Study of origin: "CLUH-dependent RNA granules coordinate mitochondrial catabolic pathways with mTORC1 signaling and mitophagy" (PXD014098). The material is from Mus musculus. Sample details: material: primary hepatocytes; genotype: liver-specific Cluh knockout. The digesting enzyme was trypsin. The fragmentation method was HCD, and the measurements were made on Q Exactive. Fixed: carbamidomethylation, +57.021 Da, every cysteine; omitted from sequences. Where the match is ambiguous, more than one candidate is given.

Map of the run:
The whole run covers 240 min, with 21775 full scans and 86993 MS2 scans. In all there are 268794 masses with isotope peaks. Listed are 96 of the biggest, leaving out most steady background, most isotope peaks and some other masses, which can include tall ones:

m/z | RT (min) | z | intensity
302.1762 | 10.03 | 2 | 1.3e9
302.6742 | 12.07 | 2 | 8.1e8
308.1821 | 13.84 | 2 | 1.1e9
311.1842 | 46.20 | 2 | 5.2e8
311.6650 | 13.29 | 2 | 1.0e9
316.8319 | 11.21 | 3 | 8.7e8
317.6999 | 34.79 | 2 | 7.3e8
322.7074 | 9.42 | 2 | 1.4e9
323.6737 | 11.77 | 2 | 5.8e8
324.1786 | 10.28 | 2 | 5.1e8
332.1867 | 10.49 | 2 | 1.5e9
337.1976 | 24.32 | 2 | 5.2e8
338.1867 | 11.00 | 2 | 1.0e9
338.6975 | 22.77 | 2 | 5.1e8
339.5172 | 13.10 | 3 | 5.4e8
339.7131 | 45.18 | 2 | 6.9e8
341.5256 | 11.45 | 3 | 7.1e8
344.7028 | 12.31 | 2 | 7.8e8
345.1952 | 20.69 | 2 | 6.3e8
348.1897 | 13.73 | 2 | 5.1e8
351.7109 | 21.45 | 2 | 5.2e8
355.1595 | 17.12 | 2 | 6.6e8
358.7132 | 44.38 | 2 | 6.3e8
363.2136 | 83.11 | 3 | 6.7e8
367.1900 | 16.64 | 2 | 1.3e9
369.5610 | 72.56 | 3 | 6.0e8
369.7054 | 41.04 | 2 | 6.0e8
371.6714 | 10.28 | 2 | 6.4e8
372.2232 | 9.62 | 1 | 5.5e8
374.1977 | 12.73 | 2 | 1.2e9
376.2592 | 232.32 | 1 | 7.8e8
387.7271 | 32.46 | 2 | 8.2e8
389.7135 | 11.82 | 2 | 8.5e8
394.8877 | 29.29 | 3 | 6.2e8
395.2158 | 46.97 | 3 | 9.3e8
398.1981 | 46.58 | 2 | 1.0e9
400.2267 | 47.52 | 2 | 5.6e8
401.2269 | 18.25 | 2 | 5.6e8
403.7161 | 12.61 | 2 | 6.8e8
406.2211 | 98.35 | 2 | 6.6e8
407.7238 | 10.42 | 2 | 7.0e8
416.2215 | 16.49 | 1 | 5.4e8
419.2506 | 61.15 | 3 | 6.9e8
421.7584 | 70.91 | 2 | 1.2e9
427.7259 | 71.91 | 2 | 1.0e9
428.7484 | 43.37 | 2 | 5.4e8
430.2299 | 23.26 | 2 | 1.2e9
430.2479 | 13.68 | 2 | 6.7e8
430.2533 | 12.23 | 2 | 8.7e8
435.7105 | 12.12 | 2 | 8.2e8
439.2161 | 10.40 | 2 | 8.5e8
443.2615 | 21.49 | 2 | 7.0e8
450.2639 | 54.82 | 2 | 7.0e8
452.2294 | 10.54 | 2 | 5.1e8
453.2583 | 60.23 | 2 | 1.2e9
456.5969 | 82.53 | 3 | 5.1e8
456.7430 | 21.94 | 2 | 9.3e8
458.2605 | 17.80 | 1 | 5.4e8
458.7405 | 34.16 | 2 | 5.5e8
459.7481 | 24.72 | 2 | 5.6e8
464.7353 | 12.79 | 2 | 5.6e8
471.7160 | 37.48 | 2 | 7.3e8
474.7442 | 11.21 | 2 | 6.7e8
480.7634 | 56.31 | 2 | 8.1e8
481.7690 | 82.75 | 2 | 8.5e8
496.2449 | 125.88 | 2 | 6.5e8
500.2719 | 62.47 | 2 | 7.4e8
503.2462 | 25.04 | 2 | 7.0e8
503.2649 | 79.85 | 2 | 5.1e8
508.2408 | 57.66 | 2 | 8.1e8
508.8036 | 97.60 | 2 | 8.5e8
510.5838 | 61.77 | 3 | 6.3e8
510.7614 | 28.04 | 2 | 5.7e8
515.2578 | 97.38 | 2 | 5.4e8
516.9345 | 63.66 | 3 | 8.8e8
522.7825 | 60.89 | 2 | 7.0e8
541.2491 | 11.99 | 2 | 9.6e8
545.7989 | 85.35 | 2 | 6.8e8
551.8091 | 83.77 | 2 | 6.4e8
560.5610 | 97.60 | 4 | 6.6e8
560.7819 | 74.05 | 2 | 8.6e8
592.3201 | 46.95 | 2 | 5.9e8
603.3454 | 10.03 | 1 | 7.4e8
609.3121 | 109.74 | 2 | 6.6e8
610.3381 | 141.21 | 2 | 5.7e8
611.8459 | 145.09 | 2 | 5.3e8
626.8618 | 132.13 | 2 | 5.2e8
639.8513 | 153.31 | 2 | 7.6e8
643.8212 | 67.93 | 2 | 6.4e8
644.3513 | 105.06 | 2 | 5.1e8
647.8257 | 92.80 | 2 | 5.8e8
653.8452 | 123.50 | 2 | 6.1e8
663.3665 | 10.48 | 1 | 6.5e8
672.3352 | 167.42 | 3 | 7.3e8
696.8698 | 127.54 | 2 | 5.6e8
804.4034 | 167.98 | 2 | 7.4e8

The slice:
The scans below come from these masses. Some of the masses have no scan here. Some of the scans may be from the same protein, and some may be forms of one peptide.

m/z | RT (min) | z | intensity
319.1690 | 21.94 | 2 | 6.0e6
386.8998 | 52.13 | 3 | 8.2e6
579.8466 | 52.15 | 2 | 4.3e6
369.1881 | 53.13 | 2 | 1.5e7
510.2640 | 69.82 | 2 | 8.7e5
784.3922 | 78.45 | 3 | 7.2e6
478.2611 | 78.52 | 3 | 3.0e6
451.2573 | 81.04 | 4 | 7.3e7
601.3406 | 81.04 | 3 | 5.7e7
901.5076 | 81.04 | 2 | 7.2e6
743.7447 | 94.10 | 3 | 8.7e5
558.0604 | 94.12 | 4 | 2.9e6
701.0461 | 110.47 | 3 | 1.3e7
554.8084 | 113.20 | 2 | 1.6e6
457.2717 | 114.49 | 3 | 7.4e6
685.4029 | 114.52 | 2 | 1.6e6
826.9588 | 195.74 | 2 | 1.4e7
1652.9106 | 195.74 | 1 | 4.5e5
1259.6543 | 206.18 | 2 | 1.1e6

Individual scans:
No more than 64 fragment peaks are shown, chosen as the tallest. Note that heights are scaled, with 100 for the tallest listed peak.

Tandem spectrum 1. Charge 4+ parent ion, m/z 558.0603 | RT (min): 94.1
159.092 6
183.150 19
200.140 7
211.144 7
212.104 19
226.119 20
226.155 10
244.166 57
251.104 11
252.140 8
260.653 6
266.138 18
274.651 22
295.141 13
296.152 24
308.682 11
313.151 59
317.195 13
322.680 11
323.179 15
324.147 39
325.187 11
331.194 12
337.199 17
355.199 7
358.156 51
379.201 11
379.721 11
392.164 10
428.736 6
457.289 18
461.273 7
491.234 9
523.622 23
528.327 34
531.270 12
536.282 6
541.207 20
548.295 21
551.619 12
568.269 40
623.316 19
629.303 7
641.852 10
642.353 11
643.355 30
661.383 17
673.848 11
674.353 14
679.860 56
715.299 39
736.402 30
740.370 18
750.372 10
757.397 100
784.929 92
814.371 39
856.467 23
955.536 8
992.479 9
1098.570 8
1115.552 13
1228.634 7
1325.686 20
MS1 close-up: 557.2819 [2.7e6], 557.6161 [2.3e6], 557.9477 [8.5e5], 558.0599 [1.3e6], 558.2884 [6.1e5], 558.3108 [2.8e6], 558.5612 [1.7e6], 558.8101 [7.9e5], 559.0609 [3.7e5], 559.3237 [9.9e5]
Assigned peaks: 244.166 is y2 +PK, 623.316 is y10++, 679.860 is y11++ +L, 736.402 is y12++ +I, 784.929 is y13++ +P, 523.622 is y13+++, 200.140 is b2 +KA, 337.199 is b3 +H, 548.295 is b5 +PN, 274.651 is b5++, 661.383 is b6 +L, 331.194 is b6++, 379.721 is b7++ +P, 226.155 is y2-H2O, 355.199 is y3-NH3, 531.270 is b5-NH3, 266.138 is b5-NH3++, 322.680 is b6-NH3++, 325.187 is int PNL
Interpretation: KAHPNLPILIRECSEVQPK
Estimated confidence: 90%
Probable co-eluting peptide: HWPFM(ox)VVNDAGRPK, charge 3, m/z 557.28; its peaks: 324.147 is b2, 457.289 is y4, 528.327 is y5, 568.269 is b4, 643.355 is y6, 715.299 is b5, 757.397 is y7, 814.371 is b6, 856.467 is y8, 955.536 is y9

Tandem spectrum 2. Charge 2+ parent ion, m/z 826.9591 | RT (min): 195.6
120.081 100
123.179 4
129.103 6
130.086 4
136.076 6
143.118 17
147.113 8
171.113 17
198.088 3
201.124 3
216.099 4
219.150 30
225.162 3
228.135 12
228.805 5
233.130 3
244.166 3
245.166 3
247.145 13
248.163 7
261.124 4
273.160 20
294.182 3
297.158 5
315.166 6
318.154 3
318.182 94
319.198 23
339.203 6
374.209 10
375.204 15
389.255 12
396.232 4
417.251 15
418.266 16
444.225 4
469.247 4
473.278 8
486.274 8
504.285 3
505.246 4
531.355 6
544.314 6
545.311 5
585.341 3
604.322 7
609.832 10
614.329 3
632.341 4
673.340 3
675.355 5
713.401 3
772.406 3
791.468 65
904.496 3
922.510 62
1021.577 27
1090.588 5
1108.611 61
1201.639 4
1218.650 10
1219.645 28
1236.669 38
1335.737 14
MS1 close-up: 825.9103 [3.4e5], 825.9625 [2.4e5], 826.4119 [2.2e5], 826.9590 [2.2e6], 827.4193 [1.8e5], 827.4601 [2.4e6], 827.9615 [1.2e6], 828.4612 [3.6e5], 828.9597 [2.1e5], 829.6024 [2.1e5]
Assigned peaks: 147.113 is y1 +K, 248.163 is y2 +T, 319.198 is y3 +A, 418.266 is y4 +V, 531.355 is y5 +L, 791.468 is y7 +PY, 922.510 is y8 +M, 1021.577 is y9 +V, 1108.611 is y10 +S, 1236.669 is y11 +Q, 1335.737 is y12 +V, 171.113 is b2 +GI, 318.182 is b3 +F, 417.251 is b4 +V, 545.311 is b5 +Q, 632.341 is b6 +S, 129.103 is y1-H2O, 130.086 is y1-NH3, 904.496 is y8-H2O, 1218.650 is y11-H2O, 1219.645 is y11-NH3, 609.832 is y11-H2O++, 614.329 is b6-H2O, 713.401 is b7-H2O, 143.118 is a2, 389.255 is a4, 198.088 is int QS-H2O, 216.099 is int QS, 219.150 is int FV-CO, 228.135 is int VQ, 233.130 is int PY-CO, 247.145 is int FV, 261.124 is int PY, 297.158 is int VQS-H2O, 315.166 is int VQS, 374.209 is int PYL, 375.204 is int FVQ, 473.278 is int PYLV, 505.246 is int MPYL, 544.314 is int PYLVA, 120.081 is imm(F), 136.076 is imm(Y)
Interpretation: GIFVQSVMPYLVATK
Estimated confidence: 99%

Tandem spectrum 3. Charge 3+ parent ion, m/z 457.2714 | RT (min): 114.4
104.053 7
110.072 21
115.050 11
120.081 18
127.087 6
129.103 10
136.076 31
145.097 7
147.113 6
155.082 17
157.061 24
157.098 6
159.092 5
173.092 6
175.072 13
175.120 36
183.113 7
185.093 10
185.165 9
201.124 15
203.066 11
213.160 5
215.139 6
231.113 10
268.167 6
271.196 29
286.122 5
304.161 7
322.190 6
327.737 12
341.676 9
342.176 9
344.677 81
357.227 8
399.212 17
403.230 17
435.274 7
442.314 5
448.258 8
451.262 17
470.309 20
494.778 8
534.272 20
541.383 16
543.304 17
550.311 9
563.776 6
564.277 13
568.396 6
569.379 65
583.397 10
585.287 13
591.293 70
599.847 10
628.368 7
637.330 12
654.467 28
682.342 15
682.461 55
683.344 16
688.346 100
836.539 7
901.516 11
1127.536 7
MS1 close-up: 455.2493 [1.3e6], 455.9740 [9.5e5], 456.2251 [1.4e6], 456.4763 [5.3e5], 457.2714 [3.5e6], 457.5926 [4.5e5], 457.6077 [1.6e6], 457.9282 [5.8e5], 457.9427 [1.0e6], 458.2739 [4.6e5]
Assigned peaks: 175.120 is y1 +R, 304.161 is y2 +E, 403.230 is y3 +V, 534.272 is y4 +M, 591.293 is y5 +G, 688.346 is y6 +P, 344.677 is y6++, 201.124 is b2 +VT, 357.227 is b3 +R, 470.309 is b4 +L, 569.379 is b5 +V, 682.461 is b6 +L, 836.539 is b8 +PG, 183.113 is b2-H2O, 442.314 is a4, 541.383 is a5, 654.467 is a6, 127.087 is int PG-CO, 155.082 is int PG, 185.165 is int LV-CO, 213.160 is int LV, 268.167 is int LPG, 286.122 is int PGM, 104.053 is imm(M)
Interpretation: VTRLVLPGMVER
Estimated confidence: 99%

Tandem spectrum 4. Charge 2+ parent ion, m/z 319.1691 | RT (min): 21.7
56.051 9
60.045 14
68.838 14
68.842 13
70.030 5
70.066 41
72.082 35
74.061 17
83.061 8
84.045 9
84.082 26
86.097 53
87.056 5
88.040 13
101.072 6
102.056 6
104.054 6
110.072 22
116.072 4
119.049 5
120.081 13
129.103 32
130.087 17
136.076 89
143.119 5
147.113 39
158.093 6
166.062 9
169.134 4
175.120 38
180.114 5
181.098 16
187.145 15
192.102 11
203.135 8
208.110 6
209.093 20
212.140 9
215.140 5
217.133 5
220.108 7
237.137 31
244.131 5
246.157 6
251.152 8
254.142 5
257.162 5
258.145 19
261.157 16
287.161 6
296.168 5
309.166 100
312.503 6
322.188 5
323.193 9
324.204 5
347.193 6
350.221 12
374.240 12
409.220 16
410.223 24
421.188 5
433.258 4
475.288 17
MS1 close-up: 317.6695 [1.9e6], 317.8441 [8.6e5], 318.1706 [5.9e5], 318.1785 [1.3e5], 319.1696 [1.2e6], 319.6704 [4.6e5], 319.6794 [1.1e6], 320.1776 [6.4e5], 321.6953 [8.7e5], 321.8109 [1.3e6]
Assigned peaks: 116.072 is y1 +P, 212.140 is a3, 70.066 is imm(P), 87.056 is imm(N)
Interpretation: APAPANP
Estimated confidence: 60%

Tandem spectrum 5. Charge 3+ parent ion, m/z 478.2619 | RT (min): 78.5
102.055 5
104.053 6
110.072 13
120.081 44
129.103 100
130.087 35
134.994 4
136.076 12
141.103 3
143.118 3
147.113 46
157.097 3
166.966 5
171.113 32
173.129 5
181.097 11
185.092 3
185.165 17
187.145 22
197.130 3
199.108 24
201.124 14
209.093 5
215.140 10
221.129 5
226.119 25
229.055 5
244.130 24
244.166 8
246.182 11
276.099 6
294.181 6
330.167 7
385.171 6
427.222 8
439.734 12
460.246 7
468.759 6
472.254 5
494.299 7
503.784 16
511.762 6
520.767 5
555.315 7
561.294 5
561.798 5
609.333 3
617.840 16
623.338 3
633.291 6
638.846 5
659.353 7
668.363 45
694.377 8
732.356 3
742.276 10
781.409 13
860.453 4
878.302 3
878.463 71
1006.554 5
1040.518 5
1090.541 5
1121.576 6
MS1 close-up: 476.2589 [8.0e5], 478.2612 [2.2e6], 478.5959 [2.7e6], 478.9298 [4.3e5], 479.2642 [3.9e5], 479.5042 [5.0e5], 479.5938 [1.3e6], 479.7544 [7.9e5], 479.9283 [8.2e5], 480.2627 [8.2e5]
Assigned peaks: 147.113 is y1 +K, 246.182 is y2 +V, 197.130 is y3++ +F, 494.299 is y4 +T, 623.338 is y5 +E, 694.377 is y6 +A, 781.409 is y7 +S, 878.463 is y8 +P, 439.734 is y8++, 1006.554 is y9 +K, 503.784 is y9++, 1121.576 is y10 +D, 561.294 is y10++, 617.840 is y11++ +L, 668.363 is y12++ +T, 199.108 is b2 +PT, 427.222 is b4 +LD, 555.315 is b5 +K, 1040.518 is b10, 520.767 is b10++, 129.103 is y1-H2O, 130.087 is y1-NH3, 860.453 is y8-H2O, 609.333 is y11-NH3++, 659.353 is y12-H2O++, 181.097 is b2-H2O, 294.181 is b3-H2O, 511.762 is b10-H2O++, 171.113 is a2, 472.254 is prec-H2O+++, 157.097 is int PS-CO, 185.092 is int PS, 187.145 is int TL-CO, 215.140 is int TL, 244.130 is int DK, 330.167 is int TLD, 385.171 is int PSAE, 633.291 is int PSAETF, 102.055 is imm(E), 120.081 is imm(F), 561.798 is y10++ isotope
Interpretation: PTLDKPSAETFVK
Estimated confidence: 99%

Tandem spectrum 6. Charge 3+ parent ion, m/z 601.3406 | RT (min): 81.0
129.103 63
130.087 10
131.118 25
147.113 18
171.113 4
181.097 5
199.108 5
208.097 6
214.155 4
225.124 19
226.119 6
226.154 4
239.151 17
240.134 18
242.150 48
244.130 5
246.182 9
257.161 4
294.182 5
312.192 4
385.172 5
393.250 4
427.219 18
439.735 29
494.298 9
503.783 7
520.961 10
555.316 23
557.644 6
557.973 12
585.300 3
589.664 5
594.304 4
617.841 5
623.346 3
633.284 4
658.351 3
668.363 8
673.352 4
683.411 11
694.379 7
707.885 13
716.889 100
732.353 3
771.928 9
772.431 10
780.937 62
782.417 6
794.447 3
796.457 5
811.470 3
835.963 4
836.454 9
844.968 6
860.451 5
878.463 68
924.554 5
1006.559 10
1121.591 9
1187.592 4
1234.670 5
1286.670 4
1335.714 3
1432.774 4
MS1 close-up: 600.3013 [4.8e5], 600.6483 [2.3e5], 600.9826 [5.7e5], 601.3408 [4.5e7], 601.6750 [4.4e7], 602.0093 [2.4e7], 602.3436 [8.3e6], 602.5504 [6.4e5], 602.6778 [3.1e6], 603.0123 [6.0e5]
Compared with scan 5, the neutral mass is about 369.24 Da heavier. The peaks in common include that scan's y6, y8, y8++, y9, y9++, y10, y11++ and y12++. Shifted by that mass: that scan's b4 to 796.457 (b7 here), b5 to 924.554 (b8 here).
Assigned peaks: 147.113 is y1 +K, 246.182 is y2 +V, 393.250 is y3 +F, 494.298 is y4 +T, 623.346 is y5 +E, 694.379 is y6 +A, 878.463 is y8 +PS, 439.735 is y8++, 1006.559 is y9 +K, 503.783 is y9++, 1121.591 is y10 +D, 1234.670 is y11 +L, 617.841 is y11++, 1335.714 is y12 +T, 668.363 is y12++, 1432.774 is y13 +P, 716.889 is y13++, 780.937 is y14++ +K, 520.961 is y14+++, 844.968 is y15++ +Q, 242.150 is b2 +IQ, 796.457 is b7, 924.554 is b8 +K, 129.103 is y1-H2O, 130.087 is y1-NH3, 860.451 is y8-H2O, 707.885 is y13-H2O++, 771.928 is y14-H2O++, 772.431 is y14-NH3++, 835.963 is y15-H2O++, 836.454 is y15-NH3++, 225.124 is b2-NH3, 214.155 is a2, 171.113 is int PT-CO, 181.097 is int PT-H2O, 199.108 is int PT, 226.154 is int KP, 244.130 is int DK, 257.161 is int QK, 294.182 is int PTL-H2O, 312.192 is int PTL, 385.172 is int PSAE, 427.219 is int PTLD, 555.316 is int PTLDK, 633.284 is int PSAETF
Interpretation: IQKPTLDKPSAETFVK
Estimated confidence: 99%

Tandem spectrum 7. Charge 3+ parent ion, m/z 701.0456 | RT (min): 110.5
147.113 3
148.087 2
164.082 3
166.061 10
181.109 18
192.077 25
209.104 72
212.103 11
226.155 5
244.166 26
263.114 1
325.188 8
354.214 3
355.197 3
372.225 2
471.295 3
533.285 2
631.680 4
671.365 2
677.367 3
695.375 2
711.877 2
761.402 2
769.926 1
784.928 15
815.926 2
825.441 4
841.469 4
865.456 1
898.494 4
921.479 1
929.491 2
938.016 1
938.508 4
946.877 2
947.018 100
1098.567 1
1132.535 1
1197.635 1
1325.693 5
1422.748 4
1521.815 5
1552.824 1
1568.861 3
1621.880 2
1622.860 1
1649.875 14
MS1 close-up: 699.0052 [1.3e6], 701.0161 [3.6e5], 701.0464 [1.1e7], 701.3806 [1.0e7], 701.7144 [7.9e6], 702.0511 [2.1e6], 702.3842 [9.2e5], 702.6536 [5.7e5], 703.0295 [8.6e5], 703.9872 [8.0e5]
Compared with scan 1, the neutral mass is about 128.10 Da lighter. Shared peaks include that scan's y2 and y13++. Moved by the same mass: scan 1's b3 to 209.104 (b2 here), b6 to 533.285 (b5 here).
Assigned peaks: 147.113 is y1 +K, 244.166 is y2 +P, 372.225 is y3 +Q, 471.295 is y4 +V, 1132.535 is y9, 1568.861 is y13, 784.928 is y13++, 841.469 is y14++ +L, 898.494 is y15++ +N, 947.018 is y16++ +P, 631.680 is y16+++, 677.367 is y17+++ +H, 209.104 is b2 +AH, 533.285 is b5 +PNL, 815.926 is b14++, 865.456 is b15++ +V, 929.491 is b16++ +Q, 226.155 is y2-H2O, 354.214 is y3-H2O, 355.197 is y3-NH3, 938.016 is y16-H2O++, 938.508 is y16-NH3++, 181.109 is a2, 695.375 is prec-NH3+++, 212.103 is int PN, 325.188 is int PNL
Interpretation: AHPNLPILIRECSEVQPK
Estimated confidence: 99%

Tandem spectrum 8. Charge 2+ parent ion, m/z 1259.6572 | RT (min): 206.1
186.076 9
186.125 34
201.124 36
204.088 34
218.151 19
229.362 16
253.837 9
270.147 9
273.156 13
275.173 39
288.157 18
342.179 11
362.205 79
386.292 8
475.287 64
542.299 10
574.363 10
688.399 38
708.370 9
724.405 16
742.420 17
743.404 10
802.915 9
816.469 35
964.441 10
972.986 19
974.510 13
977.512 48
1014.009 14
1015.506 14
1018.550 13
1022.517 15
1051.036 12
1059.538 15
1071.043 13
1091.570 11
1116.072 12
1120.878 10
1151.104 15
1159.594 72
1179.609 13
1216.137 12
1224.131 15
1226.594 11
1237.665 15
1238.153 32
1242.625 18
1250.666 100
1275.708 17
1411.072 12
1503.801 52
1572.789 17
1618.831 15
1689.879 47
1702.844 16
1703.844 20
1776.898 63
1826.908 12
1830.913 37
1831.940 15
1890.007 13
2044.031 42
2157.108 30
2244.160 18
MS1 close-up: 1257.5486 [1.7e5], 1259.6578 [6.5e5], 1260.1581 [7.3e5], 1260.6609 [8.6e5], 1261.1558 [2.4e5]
Assigned peaks: 218.151 is y2 +KA, 275.173 is y3 +G, 362.205 is y4 +S, 475.287 is y5 +L, 574.363 is y6 +V, 688.399 is y7 +N, 816.469 is y8 +Q, 1018.550 is y10 +AM, 1275.708 is y12 +TR, 1503.801 is y14 +EV, 1618.831 is y15 +D, 1689.879 is y16 +A, 1776.898 is y17 +S, 1890.007 is y18 +L, 1059.538 is y20++ +NN, 1116.072 is y21++ +L, 1159.594 is y22++ +S, 201.124 is b2 +TV, 288.157 is b3 +S, 742.420 is b7, 1015.506 is b10 +SAD, 1702.844 is b16, 1830.913 is b17 +Q, 972.986 is b18++ +N, 2044.031 is b19 +V, 1022.517 is b19++, 2157.108 is b20 +L, 2244.160 is b21 +S, 1151.104 is b22++ +G, 743.404 is y14-H2O++, 1051.036 is y20-NH3++, 270.147 is b3-H2O, 724.405 is b7-H2O, 1226.594 is b12-NH3, 1014.009 is b19-NH3++, 1250.666 is prec-H2O++, 186.125 is int GK, 273.156 is int SGK, 342.179 is int LNN, 1703.844 is b16 isotope
Interpretation: TVSLNNLSADEVTRAMQNVLSGKA
Estimated confidence: 99%

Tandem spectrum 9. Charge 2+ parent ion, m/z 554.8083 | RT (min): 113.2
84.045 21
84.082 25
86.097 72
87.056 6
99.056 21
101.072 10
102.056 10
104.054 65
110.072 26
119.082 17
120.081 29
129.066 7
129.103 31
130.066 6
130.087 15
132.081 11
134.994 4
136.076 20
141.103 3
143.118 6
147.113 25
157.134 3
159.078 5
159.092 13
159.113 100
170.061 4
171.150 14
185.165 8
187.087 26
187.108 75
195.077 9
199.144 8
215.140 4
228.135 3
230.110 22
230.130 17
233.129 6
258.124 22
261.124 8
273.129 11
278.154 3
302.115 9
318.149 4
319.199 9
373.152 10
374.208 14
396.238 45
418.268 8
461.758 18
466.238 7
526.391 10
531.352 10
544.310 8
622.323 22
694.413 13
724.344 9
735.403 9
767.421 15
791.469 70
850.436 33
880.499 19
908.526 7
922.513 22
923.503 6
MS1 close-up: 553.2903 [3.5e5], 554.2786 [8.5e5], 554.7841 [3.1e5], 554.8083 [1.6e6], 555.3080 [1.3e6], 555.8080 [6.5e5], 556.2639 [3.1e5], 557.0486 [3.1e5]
Relative to scan 2, the neutral mass is about 544.30 Da lighter. Shared peaks include scan 2's y1, y3, y4, y5, y7 and y8.
Assigned peaks: 147.113 is y1 +K, 319.199 is y3 +AT, 418.268 is y4 +V, 531.352 is y5 +L, 694.413 is y6 +Y, 791.469 is y7 +P, 396.238 is y7++, 922.513 is y8 +M, 461.758 is y8++, 187.108 is b2 +SV, 318.149 is b3 +M, 129.103 is y1-H2O, 130.087 is y1-NH3, 159.113 is a2, 233.129 is int PY-CO, 261.124 is int PY, 374.208 is int PYL, 544.310 is int PYLVA, 84.082 is imm(K-NH3), 86.097 is imm(L/I), 104.054 is imm(M), 136.076 is imm(Y)
Interpretation: SVMPYLVATK
Estimated confidence: 99%

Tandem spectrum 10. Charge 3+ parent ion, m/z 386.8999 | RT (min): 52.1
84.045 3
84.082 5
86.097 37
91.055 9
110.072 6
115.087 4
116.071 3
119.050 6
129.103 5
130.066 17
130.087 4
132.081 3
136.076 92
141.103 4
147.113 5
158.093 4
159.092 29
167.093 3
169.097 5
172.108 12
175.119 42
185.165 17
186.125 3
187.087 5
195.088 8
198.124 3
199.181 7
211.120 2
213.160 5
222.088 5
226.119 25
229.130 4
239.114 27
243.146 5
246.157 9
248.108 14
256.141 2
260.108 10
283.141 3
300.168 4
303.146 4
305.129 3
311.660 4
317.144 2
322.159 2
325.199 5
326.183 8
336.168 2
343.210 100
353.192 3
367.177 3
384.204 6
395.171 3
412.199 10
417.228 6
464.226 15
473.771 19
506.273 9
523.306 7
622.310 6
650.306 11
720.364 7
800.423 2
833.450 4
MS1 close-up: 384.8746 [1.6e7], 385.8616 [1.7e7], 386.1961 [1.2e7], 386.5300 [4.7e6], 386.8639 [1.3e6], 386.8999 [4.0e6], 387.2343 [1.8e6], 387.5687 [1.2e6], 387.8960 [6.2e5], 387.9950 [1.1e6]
Assigned peaks: 147.113 is y1 +K, 720.364 is y6, 833.450 is y7 +I, 417.228 is y7++, 473.771 is y8++ +L, 523.306 is y9++ +V, 213.160 is b2 +IV, 129.103 is y1-H2O, 130.087 is y1-NH3, 187.087 is y3-NH3++, 185.165 is a2, 84.045 is imm(Q-NH3), 84.082 is imm(K-NH3), 86.097 is imm(L/I)
Interpretation: IVLISRSQDK
Estimated confidence: 99%
Probable co-eluting peptide: THPQWYPAR, charge 3, m/z 385.86; its peaks: 175.119 is y1, 239.114 is b2, 246.157 is y2, 336.168 is b3, 343.210 is y3, 464.226 is b4, 506.273 is y4, 650.306 is b5

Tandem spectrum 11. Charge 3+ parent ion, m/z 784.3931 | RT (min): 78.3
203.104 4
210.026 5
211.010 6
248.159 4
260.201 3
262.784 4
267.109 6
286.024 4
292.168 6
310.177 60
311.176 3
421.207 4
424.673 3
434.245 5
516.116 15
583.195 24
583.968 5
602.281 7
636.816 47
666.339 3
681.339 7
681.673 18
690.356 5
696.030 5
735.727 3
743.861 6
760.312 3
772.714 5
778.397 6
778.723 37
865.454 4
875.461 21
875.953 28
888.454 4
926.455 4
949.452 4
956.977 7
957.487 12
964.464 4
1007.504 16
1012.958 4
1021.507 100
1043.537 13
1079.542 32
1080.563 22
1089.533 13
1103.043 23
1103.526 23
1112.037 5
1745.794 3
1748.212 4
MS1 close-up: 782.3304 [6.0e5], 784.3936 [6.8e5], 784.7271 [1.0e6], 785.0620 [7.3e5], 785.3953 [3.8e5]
Assigned peaks: 310.177 is y2 +YK, 602.281 is y4 +YE, 636.816 is y10++, 743.861 is y12++ +VD, 267.109 is b2 +HE, 865.454 is b7, 1079.542 is b9 +VD, 690.356 is b12++ +SGR, 875.461 is b15++ +QIE, 956.977 is b16++ +Y, 1021.507 is b17++ +E, 1103.043 is b18++ +Y, 292.168 is y2-H2O, 421.207 is y3-H2O, 681.339 is b12-H2O++, 778.397 is prec-H2O+++, 778.723 is prec-NH3+++, 957.487 is b16++ isotope
Interpretation: HETRLVEVDSGRQIEYEYK
Estimated confidence: 90%

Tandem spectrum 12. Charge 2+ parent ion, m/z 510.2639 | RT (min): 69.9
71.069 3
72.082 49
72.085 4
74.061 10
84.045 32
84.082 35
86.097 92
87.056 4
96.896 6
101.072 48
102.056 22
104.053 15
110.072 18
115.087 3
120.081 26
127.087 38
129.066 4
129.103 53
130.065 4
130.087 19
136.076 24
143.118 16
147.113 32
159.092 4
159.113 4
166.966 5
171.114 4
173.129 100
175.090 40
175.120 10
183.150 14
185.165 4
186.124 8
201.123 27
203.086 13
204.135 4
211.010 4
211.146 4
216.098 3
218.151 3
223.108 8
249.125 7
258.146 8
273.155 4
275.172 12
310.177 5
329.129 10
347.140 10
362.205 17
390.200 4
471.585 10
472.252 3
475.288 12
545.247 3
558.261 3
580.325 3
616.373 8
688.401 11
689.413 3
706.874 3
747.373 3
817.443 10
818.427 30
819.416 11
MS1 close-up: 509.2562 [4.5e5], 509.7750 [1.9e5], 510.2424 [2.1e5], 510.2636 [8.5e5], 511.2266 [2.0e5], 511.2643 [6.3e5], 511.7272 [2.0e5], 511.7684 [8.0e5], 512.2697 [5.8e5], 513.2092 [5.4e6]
Relative to scan 8, the neutral mass is about 1498.79 Da lighter. Recurring here: that scan's y2, y3, y4, y5 and y7.
Assigned peaks: 218.151 is y2 +KA, 275.172 is y3 +G, 362.205 is y4 +S, 475.288 is y5 +L, 688.401 is y7 +NV, 817.443 is y8 +Q(deam), 203.086 is b2 +AM, 201.123 is y2-NH3, 258.146 is y3-NH3, 175.090 is a2, 273.155 is int SGK, 72.082 is imm(V), 84.082 is imm(K-NH3), 86.097 is imm(L/I), 87.056 is imm(N), 104.053 is imm(M)
Interpretation: AMQ(deam)NVLSGKA
Estimated confidence: 85%

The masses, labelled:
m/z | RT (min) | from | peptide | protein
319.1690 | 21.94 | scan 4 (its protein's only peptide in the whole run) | APAPANP (uncertain) | Myo7b, if the peptide is right (rests on one peptide)
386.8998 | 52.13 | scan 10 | IVLISRSQDK | Hsd17b12
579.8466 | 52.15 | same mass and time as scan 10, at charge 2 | IVLISRSQDK | Hsd17b12
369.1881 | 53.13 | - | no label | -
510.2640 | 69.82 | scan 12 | AMQ(deam)NVLSGKA | Ndufa2
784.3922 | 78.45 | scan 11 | HETRLVEVDSGRQIEYEYK | Lmnb1
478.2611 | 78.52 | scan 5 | PTLDKPSAETFVK | Hsd17b12
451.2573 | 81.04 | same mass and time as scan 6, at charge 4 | IQKPTLDKPSAETFVK | Hsd17b12
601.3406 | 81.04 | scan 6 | IQKPTLDKPSAETFVK | Hsd17b12
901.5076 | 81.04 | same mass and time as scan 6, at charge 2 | IQKPTLDKPSAETFVK | Hsd17b12
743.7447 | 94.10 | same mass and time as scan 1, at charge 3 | KAHPNLPILIRECSEVQPK | Ndufa2
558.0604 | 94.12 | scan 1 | KAHPNLPILIRECSEVQPK | Ndufa2
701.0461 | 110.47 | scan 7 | AHPNLPILIRECSEVQPK | Ndufa2
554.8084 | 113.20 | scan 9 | SVMPYLVATK | Hsd17b12
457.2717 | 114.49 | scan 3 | VTRLVLPGMVER | Hsd17b12
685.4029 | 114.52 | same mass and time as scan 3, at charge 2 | VTRLVLPGMVER | Hsd17b12
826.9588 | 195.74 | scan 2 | GIFVQSVMPYLVATK | Hsd17b12
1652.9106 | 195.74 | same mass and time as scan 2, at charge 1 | GIFVQSVMPYLVATK | Hsd17b12
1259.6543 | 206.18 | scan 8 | TVSLNNLSADEVTRAMQNVLSGKA | Ndufa2

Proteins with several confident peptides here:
- Scans 1, 7, 8 and 12: 4 peptides of NADH dehydrogenase [ubiquinone] 1 alpha subcomplex subunit 2 (Ndufa2, Q9CQ75). These scans cover residues 46-64 and 76-99 of its 99 residues.
- Scans 2, 3, 5, 6, 9 and 10: 6 peptides of Very-long-chain 3-oxoacyl-CoA reductase (Hsd17b12, O70503). These scans cover residues 77-86, 168-179, 224-238 and 242-257 of its 312 residues.